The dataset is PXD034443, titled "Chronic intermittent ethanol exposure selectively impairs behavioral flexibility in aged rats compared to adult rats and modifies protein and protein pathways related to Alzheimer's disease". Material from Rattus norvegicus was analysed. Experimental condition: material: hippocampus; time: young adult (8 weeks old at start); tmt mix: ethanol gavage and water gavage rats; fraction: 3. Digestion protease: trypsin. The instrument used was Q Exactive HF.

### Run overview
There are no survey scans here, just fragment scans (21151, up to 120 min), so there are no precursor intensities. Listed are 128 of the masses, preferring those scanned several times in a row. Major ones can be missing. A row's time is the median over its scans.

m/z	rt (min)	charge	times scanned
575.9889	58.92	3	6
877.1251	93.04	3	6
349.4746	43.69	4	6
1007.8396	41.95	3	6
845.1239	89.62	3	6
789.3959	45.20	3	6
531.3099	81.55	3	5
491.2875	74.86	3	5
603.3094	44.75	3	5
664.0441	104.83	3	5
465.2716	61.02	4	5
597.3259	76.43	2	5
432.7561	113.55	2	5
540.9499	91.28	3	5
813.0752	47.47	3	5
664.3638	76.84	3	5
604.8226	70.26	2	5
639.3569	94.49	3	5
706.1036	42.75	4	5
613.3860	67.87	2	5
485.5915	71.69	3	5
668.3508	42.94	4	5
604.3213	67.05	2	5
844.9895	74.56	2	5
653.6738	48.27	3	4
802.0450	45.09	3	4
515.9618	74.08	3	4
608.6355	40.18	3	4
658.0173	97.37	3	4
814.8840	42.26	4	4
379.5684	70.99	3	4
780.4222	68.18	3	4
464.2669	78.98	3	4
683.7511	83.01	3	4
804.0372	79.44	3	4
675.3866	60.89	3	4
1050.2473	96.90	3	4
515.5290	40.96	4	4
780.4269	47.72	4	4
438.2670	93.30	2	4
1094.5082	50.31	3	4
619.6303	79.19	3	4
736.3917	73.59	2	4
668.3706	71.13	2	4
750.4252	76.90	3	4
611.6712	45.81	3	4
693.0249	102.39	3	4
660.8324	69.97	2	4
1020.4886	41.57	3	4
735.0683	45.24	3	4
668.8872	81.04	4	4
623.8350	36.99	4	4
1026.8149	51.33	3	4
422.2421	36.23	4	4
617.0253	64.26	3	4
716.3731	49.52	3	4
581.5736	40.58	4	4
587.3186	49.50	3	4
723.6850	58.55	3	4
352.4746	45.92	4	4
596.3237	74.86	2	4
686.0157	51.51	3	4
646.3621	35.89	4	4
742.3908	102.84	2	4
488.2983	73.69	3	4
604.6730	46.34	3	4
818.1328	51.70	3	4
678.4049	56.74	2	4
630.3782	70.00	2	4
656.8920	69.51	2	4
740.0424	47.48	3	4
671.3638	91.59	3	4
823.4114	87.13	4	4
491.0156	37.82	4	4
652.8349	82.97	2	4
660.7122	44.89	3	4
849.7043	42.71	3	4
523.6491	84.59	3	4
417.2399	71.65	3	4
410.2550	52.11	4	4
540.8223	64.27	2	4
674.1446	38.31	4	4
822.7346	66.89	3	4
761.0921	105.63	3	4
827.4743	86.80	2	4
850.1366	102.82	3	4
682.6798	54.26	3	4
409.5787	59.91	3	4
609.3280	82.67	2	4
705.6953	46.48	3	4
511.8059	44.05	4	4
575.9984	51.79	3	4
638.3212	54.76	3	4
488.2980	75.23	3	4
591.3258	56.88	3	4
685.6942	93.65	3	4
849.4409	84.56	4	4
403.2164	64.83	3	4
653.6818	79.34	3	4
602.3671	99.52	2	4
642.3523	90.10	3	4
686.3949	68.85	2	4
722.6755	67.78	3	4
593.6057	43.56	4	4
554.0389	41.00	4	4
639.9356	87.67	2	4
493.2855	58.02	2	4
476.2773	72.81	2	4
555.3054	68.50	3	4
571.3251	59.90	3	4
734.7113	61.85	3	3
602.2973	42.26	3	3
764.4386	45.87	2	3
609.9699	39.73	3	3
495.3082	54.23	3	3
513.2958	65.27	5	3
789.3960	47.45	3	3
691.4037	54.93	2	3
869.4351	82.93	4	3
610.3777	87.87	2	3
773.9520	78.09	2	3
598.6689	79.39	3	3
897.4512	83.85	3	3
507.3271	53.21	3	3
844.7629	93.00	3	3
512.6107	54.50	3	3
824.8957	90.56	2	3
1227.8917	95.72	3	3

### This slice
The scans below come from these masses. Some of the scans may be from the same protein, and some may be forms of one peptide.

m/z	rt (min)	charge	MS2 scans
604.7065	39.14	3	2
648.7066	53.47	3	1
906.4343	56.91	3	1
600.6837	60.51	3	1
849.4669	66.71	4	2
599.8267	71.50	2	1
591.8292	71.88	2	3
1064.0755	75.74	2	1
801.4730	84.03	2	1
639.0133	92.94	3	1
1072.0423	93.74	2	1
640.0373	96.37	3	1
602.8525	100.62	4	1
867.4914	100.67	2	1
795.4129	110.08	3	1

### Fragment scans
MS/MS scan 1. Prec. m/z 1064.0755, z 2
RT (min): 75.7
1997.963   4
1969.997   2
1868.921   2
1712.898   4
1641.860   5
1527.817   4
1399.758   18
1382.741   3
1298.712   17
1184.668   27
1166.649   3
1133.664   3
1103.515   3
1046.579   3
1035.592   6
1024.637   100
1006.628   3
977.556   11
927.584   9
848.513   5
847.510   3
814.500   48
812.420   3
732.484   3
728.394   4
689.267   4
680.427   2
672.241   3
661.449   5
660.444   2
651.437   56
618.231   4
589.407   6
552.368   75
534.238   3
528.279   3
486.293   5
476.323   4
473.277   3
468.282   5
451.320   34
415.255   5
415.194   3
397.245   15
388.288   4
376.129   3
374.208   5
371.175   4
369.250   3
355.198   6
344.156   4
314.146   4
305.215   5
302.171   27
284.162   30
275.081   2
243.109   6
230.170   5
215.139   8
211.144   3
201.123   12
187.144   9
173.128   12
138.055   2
Possible identities: {"SITIANQTNC(+57.02)PLYVTK(+304.21)": "firm"}
Source protein: Dihydropyrimidinase-related protein 2 (Dpysl2, P47942)
Labelled peaks: 1024.637: y6 | 552.368: y2 | 651.437: y3 | 814.500: y4 | 451.320: y1 | 284.162: b3-H2O | 302.171: b3 | 1184.668: y7 | 1399.758: y9 | 1298.712: y8 | 397.245: b4-H2O | 173.128: a2 | 201.123: b2 | 187.144: int IT-CO | 927.584: y5 | 215.139: int IT | 243.109: int NQ | 1641.860: y11 | 305.215: whole tag | 374.208: int PLY | 415.255: b4 | 486.293: b5 | 468.282: b5-H2O | 344.156: int NQT | 728.394: b7 | 1527.817: y10 | 1712.898: y12 | 371.175: int C(+57.02)PL | 314.146: int ANQ | 1006.628: y6-H2O | 415.194: int ANQT | 1166.649: y7-H2O | 812.420: b8-NH3 | 1103.515: b10 | 1382.741: y9-NH3 | 534.238: int C(+57.02)PLY | 473.277: int PLYV | 376.129: int TNC(+57.02) | 211.144: int PL | 275.081: int NC(+57.02)

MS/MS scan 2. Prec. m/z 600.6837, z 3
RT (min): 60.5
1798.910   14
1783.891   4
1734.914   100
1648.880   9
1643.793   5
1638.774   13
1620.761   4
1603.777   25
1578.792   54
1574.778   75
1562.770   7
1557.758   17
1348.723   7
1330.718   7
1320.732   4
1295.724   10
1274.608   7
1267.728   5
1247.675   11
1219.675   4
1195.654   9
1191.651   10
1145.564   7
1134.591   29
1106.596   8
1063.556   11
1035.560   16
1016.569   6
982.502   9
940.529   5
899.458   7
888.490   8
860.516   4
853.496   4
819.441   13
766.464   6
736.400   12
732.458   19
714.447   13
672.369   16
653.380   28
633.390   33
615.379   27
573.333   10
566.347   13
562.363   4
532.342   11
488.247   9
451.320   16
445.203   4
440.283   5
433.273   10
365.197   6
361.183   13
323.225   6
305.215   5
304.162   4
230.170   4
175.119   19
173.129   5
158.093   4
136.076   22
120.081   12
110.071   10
Possible identities: {"(+304.21)-QVTVQSSLSDK(+304.21)": "firm"}
Source protein: Solute carrier family 35 member B4 (Slc35b4, A6IEL0)
Labelled peaks: 633.390: b3 | 653.380: y3 | 615.379: b3-H2O | 732.458: b4 | 451.320: y1 | 714.447: b4-H2O | 566.347: y2 | 532.342: b2 | 433.273: b1 | 766.464: y4 | 1016.569: b7-H2O | 305.215: whole tag | 940.529: y6 | 860.516: b5 | 853.496: y5

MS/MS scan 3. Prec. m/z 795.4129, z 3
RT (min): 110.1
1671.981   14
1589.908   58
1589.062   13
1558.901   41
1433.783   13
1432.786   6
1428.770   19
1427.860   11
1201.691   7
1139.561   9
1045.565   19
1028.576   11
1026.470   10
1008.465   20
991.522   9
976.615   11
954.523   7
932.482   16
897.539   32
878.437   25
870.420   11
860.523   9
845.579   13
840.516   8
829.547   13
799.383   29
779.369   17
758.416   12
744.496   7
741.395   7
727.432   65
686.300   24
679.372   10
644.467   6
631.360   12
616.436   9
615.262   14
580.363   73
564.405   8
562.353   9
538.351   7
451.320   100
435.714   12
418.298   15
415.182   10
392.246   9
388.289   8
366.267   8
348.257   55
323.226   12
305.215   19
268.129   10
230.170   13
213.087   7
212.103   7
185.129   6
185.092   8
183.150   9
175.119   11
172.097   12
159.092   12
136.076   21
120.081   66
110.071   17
Possible identities: no reliable match

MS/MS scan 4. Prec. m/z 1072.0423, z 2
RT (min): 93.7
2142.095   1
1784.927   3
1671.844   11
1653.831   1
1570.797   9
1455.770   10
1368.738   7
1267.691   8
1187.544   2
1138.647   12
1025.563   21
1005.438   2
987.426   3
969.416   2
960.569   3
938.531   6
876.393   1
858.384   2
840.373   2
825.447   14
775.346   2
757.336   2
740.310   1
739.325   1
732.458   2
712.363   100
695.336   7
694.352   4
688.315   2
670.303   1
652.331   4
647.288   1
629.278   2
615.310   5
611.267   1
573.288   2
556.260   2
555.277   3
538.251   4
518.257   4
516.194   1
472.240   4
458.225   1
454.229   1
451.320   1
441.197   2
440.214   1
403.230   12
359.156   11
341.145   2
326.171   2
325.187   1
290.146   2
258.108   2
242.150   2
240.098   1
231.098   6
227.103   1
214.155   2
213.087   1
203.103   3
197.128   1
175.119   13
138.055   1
Possible identities: {"TEQLTDSTEISLLPPDIDR": "firm"}
Source protein: Glycerol-3-phosphate dehydrogenase, mitochondrial (Gpd2, P35571)
Labelled peaks: 712.363: y6 | 1025.563: y9 | 825.447: y7 | 175.119: y1 | 403.230: y3 | 1138.647: y10 | 359.156: b3 | 1671.844: y15 | 1455.770: y13 | 1570.797: y14 | 1267.691: y11 | 695.336: y6-NH3 | 1368.738: y12 | 938.531: y8 | 231.098: b2 | 615.310: y5 | 472.240: b4 | 538.251: int PPDID | 694.352: y6-H2O | 518.257: y4 | 203.103: a2 | 555.277: b5-H2O | 1784.927: y16 | 987.426: b9-H2O | 775.346: b7 | 688.315: b6 | 1005.438: b9 | 757.336: b7-H2O | 242.150: int QL | 258.108: int EQ | 573.288: b5 | 556.260: b5-NH3 | 441.197: int PDID | 290.146: y2 | 326.171: int PDI | 341.145: b3-H2O | 858.384: b8-H2O | 214.155: int QL-CO | 1187.544: b11-H2O | 670.303: b6-H2O | 458.225: int QLTD | 454.229: b4-H2O | 213.087: b2-H2O | 876.393: b8 | 1653.831: y15-H2O | 240.098: int EQ-H2O

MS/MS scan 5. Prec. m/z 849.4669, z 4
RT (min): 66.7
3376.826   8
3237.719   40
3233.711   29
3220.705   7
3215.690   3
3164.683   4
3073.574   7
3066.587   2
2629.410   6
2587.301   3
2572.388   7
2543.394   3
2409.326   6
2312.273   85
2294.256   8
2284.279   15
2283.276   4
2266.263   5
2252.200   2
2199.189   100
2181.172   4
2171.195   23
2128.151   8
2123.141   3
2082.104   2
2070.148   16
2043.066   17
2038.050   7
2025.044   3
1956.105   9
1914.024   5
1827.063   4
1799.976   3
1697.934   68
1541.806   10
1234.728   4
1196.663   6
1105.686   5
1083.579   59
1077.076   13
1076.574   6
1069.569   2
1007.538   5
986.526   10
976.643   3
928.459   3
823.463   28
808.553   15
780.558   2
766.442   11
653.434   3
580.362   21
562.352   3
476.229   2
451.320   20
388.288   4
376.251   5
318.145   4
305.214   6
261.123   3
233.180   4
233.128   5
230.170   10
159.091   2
Possible identities: {"(+304.21)-AK(+304.21)PAEEC(+57.02)K(+304.21)ENELPYGWEK(+304.21)": "firm"}
Source protein: Membrane-associated guanylate kinase, WW and PDZ domain-containing protein 2 (Magi2, O88382)
Labelled peaks: 2199.189: b11 | 2312.273: b12 | 1697.934: prec²⁺ | 1083.579: y6 | 823.463: y4 | 2171.195: a11 | 580.362: y2 | 451.320: y1 | 2070.148: b10 | 808.553: b2 | 2284.279: a12 | 766.442: y3 | 986.526: y5 | 1956.105: b9 | 2294.256: b12-H2O | 2572.388: b14 | 305.214: whole tag | 1196.663: y7 | 2409.326: b13 | 2629.410: b15 | 1105.686: b5 | 233.128: int PY-CO | 376.251: b1 | 1827.063: b8 | 1234.728: b6 | 2181.172: b11-H2O | 318.145: int PYG | 2587.301: y16 | 976.643: b4 | 562.352: y2-H2O | 261.123: int PY | 780.558: a2 | 159.091: Imm-W

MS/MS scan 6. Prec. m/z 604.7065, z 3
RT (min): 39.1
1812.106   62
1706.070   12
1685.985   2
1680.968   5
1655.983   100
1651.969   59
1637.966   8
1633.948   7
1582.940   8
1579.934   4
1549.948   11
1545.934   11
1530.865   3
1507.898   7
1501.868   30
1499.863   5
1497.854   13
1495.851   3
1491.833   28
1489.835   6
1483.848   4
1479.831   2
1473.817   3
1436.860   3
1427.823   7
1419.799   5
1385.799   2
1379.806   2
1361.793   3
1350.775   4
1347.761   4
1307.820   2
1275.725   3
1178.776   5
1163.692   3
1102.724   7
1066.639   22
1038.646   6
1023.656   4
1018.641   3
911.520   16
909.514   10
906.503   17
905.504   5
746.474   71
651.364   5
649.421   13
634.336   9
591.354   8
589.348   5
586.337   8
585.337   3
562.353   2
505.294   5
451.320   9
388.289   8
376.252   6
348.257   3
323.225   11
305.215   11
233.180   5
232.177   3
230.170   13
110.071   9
Possible identities: {"(+304.21)-AEEK(+304.21)PPTK(+304.21)": "firm"}
Source protein: Sodium channel regulatory subunit beta-4 (Scn4b, Q7M730)
Labelled peaks: 746.474: y4 | 1812.106: prec | 1066.639: b4 | 649.421: y3 | 305.215: whole tag | 451.320: y1 | 634.336: b3 | 1038.646: a4 | 376.252: b1 | 505.294: b2 | 1178.776: y5 | 1163.692: b5 | 1436.860: y7 | 1361.793: b7 | 348.257: a1 | 1307.820: y6

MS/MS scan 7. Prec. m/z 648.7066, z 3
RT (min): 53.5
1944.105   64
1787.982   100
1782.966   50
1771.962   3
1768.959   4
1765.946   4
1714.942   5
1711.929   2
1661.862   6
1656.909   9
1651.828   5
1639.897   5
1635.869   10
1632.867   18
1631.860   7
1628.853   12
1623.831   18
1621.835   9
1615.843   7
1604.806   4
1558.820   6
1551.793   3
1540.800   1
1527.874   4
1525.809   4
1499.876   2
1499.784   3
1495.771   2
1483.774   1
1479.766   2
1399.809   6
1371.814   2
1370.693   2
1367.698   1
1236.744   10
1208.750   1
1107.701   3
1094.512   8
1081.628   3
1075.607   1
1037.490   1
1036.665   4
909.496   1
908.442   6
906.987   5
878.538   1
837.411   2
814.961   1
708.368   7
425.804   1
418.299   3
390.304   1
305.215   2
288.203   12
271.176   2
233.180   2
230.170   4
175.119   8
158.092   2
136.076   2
Possible identities: {"(+304.21)-LK(+304.21)GEAEYQEIR": "firm"}
Source protein: Nectin-1 (Nectin1, A6J3U6)
Labelled peaks: 1944.105: prec | 288.203: y2 | 1236.744: b6 | 1656.909: b9 | 1094.512: y9 | 175.119: y1 | 708.368: y5 | 908.442: y7 | 1399.809: b7 | 1639.897: b9-NH3 | 1527.874: b8 | 1036.665: b4 | 418.299: b1 | 1107.701: b5 | 305.215: whole tag | 136.076: Imm-Y | 158.092: y1-NH3 | 837.411: y6 | 1499.876: a8 | 271.176: y2-NH3 | 1371.814: a7 | 425.804: b2²⁺ | 1208.750: a6 | 1037.490: y8 | 390.304: a1

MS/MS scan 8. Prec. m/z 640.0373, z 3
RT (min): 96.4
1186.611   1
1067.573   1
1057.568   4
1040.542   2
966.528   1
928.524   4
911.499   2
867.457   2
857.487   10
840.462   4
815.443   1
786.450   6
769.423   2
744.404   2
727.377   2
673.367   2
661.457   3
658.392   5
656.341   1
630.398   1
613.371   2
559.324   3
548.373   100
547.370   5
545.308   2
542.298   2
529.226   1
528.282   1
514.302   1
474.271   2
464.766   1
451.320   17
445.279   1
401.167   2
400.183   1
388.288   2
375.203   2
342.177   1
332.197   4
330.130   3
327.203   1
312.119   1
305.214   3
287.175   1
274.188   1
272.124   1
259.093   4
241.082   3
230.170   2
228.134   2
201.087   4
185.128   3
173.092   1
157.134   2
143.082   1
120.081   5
Possible identities: {"LAFLNVQAAEEALPK(+304.21)": "firm"}
Source protein: Glycerol-3-phosphate dehydrogenase, mitochondrial (Gpd2, P35571)
Labelled peaks: 548.373: y2 | 451.320: y1 | 857.487: b8 | 786.450: b7 | 120.081: Imm-F | 658.392: b6 | 332.197: b3 | 259.093: int EE | 201.087: int AE | 928.524: b9 | 840.462: b8-NH3 | 1057.568: b10 | 185.128: b2 | 305.214: whole tag | 330.130: int AEE | 559.324: b5 | 241.082: int EE-H2O | 661.457: y3 | 769.423: b7-NH3 | 911.499: b9-NH3 | 157.134: a2 | 542.298: b5-NH3 | 375.203: int FLN | 1040.542: b10-NH3 | 474.271: int FLNV | 401.167: int AAEE | 228.134: int LN | 173.092: int AE-CO | 342.177: int NVQ | 445.279: b4 | 312.119: int AEE-H2O | 272.124: int AAE | 1186.611: b11 | 143.082: int AA | 400.183: int QAAE | 327.203: int LNV | 630.398: a6

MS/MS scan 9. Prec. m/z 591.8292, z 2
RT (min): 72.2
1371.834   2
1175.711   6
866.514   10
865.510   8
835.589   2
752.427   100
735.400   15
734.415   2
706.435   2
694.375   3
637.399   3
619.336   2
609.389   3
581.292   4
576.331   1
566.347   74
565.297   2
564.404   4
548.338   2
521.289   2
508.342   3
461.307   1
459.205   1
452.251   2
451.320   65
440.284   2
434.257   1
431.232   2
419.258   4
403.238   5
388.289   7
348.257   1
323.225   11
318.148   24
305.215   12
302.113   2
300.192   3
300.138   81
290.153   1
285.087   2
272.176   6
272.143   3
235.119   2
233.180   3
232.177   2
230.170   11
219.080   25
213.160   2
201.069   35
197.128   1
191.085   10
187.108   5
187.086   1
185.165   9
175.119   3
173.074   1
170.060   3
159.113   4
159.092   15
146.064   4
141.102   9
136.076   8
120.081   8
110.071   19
Possible identities: {"MSVIWDK(+304.21)": "firm"}
Source protein: Dihydropyrimidinase-related protein 2 (Dpysl2, P47942) (or a close relative)
Labelled peaks: 752.427: y3 | 300.138: b3-H2O | 566.347: y2 | 451.320: y1 | 201.069: b2-H2O | 219.080: b2 | 318.148: b3 | 735.400: y3-NH3 | 159.092: Imm-W | 305.215: whole tag | 191.085: a2 | 185.165: int VI-CO | 865.510: y4 | 403.238: a4 | 187.108: int SV | 159.113: int SV-CO | 300.192: int SVI | 548.338: y2-H2O | 431.232: b4 | 213.160: int VI | 734.415: y3-H2O | 302.113: int WD | 290.153: a3

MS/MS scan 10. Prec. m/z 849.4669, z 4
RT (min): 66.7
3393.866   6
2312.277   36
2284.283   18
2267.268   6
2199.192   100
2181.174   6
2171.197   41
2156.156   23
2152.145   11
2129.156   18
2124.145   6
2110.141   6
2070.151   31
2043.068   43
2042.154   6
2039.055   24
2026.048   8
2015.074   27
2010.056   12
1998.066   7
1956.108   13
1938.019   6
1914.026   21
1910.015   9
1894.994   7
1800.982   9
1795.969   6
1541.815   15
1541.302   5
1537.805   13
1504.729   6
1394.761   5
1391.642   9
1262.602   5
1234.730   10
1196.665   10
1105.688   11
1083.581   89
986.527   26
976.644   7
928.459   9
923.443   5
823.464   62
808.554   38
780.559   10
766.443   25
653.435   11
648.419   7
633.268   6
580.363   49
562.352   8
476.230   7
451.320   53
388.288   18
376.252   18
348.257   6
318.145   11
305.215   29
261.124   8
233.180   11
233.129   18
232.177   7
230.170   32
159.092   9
The same precursor as scan 5 and at about the same time. The peaks in common include scan 5's b12, y1, y2, y3, y4, y5, y6 and y7.
Possible identities: {"(+304.21)-AK(+304.21)PAEEC(+57.02)K(+304.21)ENELPYGWEK(+304.21)": "firm"}
Source protein: Membrane-associated guanylate kinase, WW and PDZ domain-containing protein 2 (Magi2, O88382)
Labelled peaks: 2199.192: b11 | 1083.581: y6 | 823.464: y4 | 451.320: y1 | 580.363: y2 | 2171.197: a11 | 808.554: b2 | 2312.277: b12 | 2070.151: b10 | 305.215: whole tag | 986.527: y5 | 766.443: y3 | 376.252: b1 | 2284.283: a12 | 233.129: int PY-CO | 1956.108: b9 | 318.145: int PYG | 1105.688: b5 | 780.559: a2 | 1234.730: b6 | 1196.665: y7 | 159.092: Imm-W | 562.352: y2-H2O | 261.124: int PY | 976.644: b4 | 2181.174: b11-H2O | 348.257: a1 | 2042.154: a10 | 633.268: int PYGWE | 1394.761: b7

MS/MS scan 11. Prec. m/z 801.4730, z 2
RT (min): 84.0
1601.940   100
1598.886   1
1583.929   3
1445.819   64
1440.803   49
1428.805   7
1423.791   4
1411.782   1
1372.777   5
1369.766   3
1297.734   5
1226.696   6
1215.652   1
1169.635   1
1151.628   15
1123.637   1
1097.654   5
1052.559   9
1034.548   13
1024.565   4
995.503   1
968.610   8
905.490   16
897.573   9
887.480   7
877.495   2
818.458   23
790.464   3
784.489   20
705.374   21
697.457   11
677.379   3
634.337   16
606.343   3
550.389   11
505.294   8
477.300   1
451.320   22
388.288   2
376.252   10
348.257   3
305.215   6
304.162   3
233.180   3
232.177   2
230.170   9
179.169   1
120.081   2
Possible identities: {"(+304.21)-AEEALSFVK(+304.21)": "firm"}
Source protein: FUN14 domain-containing protein 2 (Fundc2, D3ZAQ0)
Labelled peaks: 1601.940: prec | 818.458: b5 | 451.320: y1 | 705.374: b4 | 784.489: y4 | 905.490: b6 | 634.337: b3 | 1151.628: b8 | 1034.548: b7-H2O | 697.457: y3 | 550.389: y2 | 376.252: b1 | 1052.559: b7 | 897.573: y5 | 968.610: y6 | 505.294: b2 | 887.480: b6-H2O | 305.215: whole tag | 1226.696: y8 | 1097.654: y7 | 1024.565: a7 | 348.257: a1 | 606.343: a3 | 790.464: a5 | 677.379: a4 | 877.495: a6 | 120.081: Imm-F | 1123.637: a8 | 477.300: a2

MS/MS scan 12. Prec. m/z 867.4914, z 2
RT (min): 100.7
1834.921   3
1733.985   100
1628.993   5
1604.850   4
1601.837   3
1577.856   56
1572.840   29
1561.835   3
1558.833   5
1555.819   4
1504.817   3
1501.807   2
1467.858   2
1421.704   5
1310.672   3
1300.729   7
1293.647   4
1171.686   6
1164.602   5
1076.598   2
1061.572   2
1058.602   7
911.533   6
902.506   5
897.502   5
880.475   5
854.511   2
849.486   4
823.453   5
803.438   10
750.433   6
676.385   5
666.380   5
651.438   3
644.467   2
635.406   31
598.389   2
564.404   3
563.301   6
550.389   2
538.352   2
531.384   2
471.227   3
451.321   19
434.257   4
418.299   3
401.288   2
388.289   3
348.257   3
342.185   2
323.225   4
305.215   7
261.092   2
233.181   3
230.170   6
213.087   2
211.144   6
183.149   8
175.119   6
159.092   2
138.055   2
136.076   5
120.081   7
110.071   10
Possible identities: {"(+304.21)-EEIFGPVQEILR": "good"}
Source protein: Retinal dehydrogenase 2 (Aldh1a2, Q63639)
Labelled peaks: 1733.985: prec | 1058.602: y9 | 305.215: whole tag | 1300.729: y11 | 120.081: Imm-F | 175.119: y1 | 911.533: y8 | 1171.686: y10 | 563.301: b2 | 880.475: b5 | 676.385: b3 | 823.453: b4 | 434.257: b1 | 1076.598: b7 | 401.288: y3 | 854.511: y7

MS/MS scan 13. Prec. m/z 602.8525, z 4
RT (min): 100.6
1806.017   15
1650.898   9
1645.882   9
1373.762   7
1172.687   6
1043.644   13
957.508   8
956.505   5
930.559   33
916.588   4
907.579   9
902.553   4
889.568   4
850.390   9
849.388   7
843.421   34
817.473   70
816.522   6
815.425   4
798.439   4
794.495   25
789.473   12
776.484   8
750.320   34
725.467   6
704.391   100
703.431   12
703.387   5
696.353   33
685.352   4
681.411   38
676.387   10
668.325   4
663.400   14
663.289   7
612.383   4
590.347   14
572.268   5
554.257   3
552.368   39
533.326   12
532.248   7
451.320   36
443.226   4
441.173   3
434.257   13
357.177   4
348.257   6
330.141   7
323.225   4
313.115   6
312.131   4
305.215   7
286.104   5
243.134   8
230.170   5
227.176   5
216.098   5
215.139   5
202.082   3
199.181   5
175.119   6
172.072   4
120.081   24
Possible identities: {"(+304.21)-EVGNLLLENSQLLETK(+304.21)": "firm"}
Source protein: C-Jun-amino-terminal kinase-interacting protein 3 (Mapk8ip3, E9PSK7)
Labelled peaks: 704.391: b4 | 817.473: b5 | 552.368: y2 | 681.411: y3 | 451.320: y1 | 930.559: b6 | 794.495: y4 | 590.347: b3 | 663.400: y3-H2O | 434.257: b1 | 1043.644: b7 | 533.326: b2 | 907.579: y5 | 776.484: y4-H2O | 243.134: int LE | 1373.762: b10 | 330.141: int NSQ | 305.215: whole tag | 1172.687: b8 | 215.139: int LE-CO | 199.181: int LL-CO | 216.098: int SQ | 227.176: int LL | 172.072: int GN | 889.568: y5-H2O | 443.226: int NSQL | 357.177: int LEN | 312.131: int NSQ-H2O | 202.082: int NS

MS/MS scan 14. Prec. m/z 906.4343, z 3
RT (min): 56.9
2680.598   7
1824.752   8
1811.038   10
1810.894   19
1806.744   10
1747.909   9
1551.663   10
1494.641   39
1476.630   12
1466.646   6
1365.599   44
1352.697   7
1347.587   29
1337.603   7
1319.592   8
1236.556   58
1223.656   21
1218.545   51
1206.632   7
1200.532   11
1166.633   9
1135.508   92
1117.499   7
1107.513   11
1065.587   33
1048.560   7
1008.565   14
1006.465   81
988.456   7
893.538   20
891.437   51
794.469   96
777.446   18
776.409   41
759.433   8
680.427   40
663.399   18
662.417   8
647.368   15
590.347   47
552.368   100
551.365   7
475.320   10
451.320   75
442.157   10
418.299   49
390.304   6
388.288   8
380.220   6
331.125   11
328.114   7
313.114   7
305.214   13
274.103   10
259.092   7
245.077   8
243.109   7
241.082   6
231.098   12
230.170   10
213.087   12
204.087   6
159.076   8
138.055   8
Possible identities: {"(+304.21)-IGDGEDDETEEGTGDVNQTK(+304.21)": "firm"}
Source protein: C-Jun-amino-terminal kinase-interacting protein 3 (Mapk8ip3, E9PSK7)
Labelled peaks: 552.368: y2 | 794.469: y4 | 1135.508: b8 | 1006.465: b7 | 451.320: y1 | 1236.556: b9 | 891.437: b6 | 1218.545: b9-H2O | 418.299: b1 | 590.347: b3 | 1365.599: b10 | 776.409: b5 | 680.427: y3 | 1494.641: b11 | 1065.587: y7 | 1347.587: b10-H2O | 1223.656: y9 | 893.538: y5 | 777.446: y4-NH3 | 663.399: y3-NH3 | 647.368: b4 | 1008.565: y6 | 305.214: whole tag | 231.098: int ET | 1476.630: b11-H2O | 213.087: int ET-H2O | 331.125: int GTGD | 1107.513: a8 | 274.103: int TGD | 1551.663: b12 | 1806.744: b15-H2O | 475.320: b2 | 1166.633: y8 | 159.076: int GT | 1824.752: b15 | 662.417: y3-H2O | 245.077: int ED | 1048.560: y7-NH3 | 1337.603: a10 | 1117.499: b8-H2O | 259.092: int EE | 1352.697: y10 | 243.109: int NQ | 1206.632: y9-NH3 | 988.456: b7-H2O | 241.082: int EE-H2O | 1466.646: a11 | 390.304: a1

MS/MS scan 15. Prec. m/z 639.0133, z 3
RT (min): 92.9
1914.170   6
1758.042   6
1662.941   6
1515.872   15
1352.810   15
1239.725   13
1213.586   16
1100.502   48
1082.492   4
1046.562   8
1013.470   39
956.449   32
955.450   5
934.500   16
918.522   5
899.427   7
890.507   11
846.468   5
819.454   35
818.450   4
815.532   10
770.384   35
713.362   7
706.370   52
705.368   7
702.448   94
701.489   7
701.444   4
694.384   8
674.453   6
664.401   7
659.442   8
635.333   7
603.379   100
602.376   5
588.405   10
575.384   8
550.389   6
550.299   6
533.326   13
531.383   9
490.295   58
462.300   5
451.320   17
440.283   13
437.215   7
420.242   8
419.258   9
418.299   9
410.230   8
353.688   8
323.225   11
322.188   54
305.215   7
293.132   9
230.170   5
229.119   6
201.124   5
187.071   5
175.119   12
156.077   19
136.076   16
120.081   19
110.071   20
Possible identities: {"(+304.21)-NALVLSGGEGYIDFR": "firm"}
Source protein: C-Jun-amino-terminal kinase-interacting protein 3 (Mapk8ip3, E9PSK7)
Labelled peaks: 603.379: b3 | 702.448: b4 | 490.295: b2 | 322.188: y2 | 1100.502: y10 | 1013.470: y9 | 770.384: y6 | 956.449: y8 | 120.081: Imm-F | 136.076: Imm-Y | 1213.586: y11 | 175.119: y1 | 815.532: b5 | 419.258: b1 | 575.384: a3 | 437.215: y3 | 899.427: y7 | 713.362: y5 | 305.215: whole tag | 674.453: a4 | 550.299: y4 | 229.119: int ID | 201.124: int LS | 462.300: a2 | 187.071: int GE | 1082.492: y10-H2O

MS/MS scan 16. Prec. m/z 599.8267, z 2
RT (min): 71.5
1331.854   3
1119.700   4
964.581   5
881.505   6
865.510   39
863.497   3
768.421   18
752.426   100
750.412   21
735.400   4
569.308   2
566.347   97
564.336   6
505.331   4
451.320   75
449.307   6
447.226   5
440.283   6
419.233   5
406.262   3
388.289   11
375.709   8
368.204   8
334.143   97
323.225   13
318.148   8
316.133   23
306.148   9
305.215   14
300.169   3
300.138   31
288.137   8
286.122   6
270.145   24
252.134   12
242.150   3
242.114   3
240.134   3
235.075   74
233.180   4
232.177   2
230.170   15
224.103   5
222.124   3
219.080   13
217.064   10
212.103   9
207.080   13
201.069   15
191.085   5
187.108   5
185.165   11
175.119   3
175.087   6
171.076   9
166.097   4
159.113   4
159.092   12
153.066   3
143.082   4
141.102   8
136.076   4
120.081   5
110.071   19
Relative to scan 9, this peptide measures about 15.99 Da heavier. Shared peaks include that scan's y1, y2, y3 and y4. Moved by the same mass: scan 9's b2 to 235.075, b3 to 334.143, b4 to 447.226.
Possible identities: {"M(+15.99)SVIWDK(+304.21)": "firm"}
Source protein: Dihydropyrimidinase-related protein 2 (Dpysl2, P47942) (or a close relative)
Labelled peaks: 752.426: y3 | 334.143: b3 | 566.347: y2 | 451.320: y1 | 235.075: b2 | 865.510: y4 | 270.145: b3-CH4SO | 316.133: b3-H2O | 305.215: whole tag | 207.080: a2 | 159.092: Imm-W | 217.064: b2-H2O | 306.148: a3 | 171.076: b2-CH4SO | 447.226: b4 | 187.108: int SV | 419.233: a4 | 964.581: y5 | 735.400: y3-NH3 | 159.113: int SV-CO | 300.169: int IW | 569.308: b5-CH4SO

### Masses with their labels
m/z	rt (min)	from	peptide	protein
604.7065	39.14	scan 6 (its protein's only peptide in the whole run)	(+304.21)-AEEK(+304.21)PPTK(+304.21)	Scn4b (rests on one peptide)
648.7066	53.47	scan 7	(+304.21)-LK(+304.21)GEAEYQEIR	Nectin1
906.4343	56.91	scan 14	(+304.21)-IGDGEDDETEEGTGDVNQTK(+304.21)	Mapk8ip3
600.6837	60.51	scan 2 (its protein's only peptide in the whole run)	(+304.21)-QVTVQSSLSDK(+304.21)	Slc35b4 (rests on one peptide)
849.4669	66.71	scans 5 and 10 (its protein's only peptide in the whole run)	(+304.21)-AK(+304.21)PAEEC(+57.02)K(+304.21)ENELPYGWEK(+304.21)	Magi2 (rests on one peptide)
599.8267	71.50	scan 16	M(+15.99)SVIWDK(+304.21)	Dpysl2 (or a close relative)
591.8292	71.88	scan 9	MSVIWDK(+304.21)	Dpysl2 (or a close relative)
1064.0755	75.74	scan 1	SITIANQTNC(+57.02)PLYVTK(+304.21)	Dpysl2
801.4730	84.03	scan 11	(+304.21)-AEEALSFVK(+304.21)	Fundc2
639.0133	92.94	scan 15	(+304.21)-NALVLSGGEGYIDFR	Mapk8ip3
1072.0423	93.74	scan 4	TEQLTDSTEISLLPPDIDR	Gpd2
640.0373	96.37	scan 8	LAFLNVQAAEEALPK(+304.21)	Gpd2
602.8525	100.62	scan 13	(+304.21)-EVGNLLLENSQLLETK(+304.21)	Mapk8ip3
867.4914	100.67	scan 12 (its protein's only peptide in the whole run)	(+304.21)-EEIFGPVQEILR	Aldh1a2 (rests on one peptide)
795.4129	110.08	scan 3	unlabelled	-

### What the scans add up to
- Scans 1, 9 and 16: 2 peptides of Dihydropyrimidinase-related protein 2 (Dpysl2, P47942). These scans cover residues 239-254 and 362-368 of its 572 residues. 1 of the peptides could also come from a close relative.
- Scans 4 and 8: 2 peptides of Glycerol-3-phosphate dehydrogenase, mitochondrial (Gpd2, P35571). These scans cover residues 558-572 and 609-627 of its 727 residues.
- Scans 13, 14 and 15: 3 peptides of C-Jun-amino-terminal kinase-interacting protein 3 (Mapk8ip3, E9PSK7). These scans cover residues 414-429 and 1267-1301 of its 1322 residues.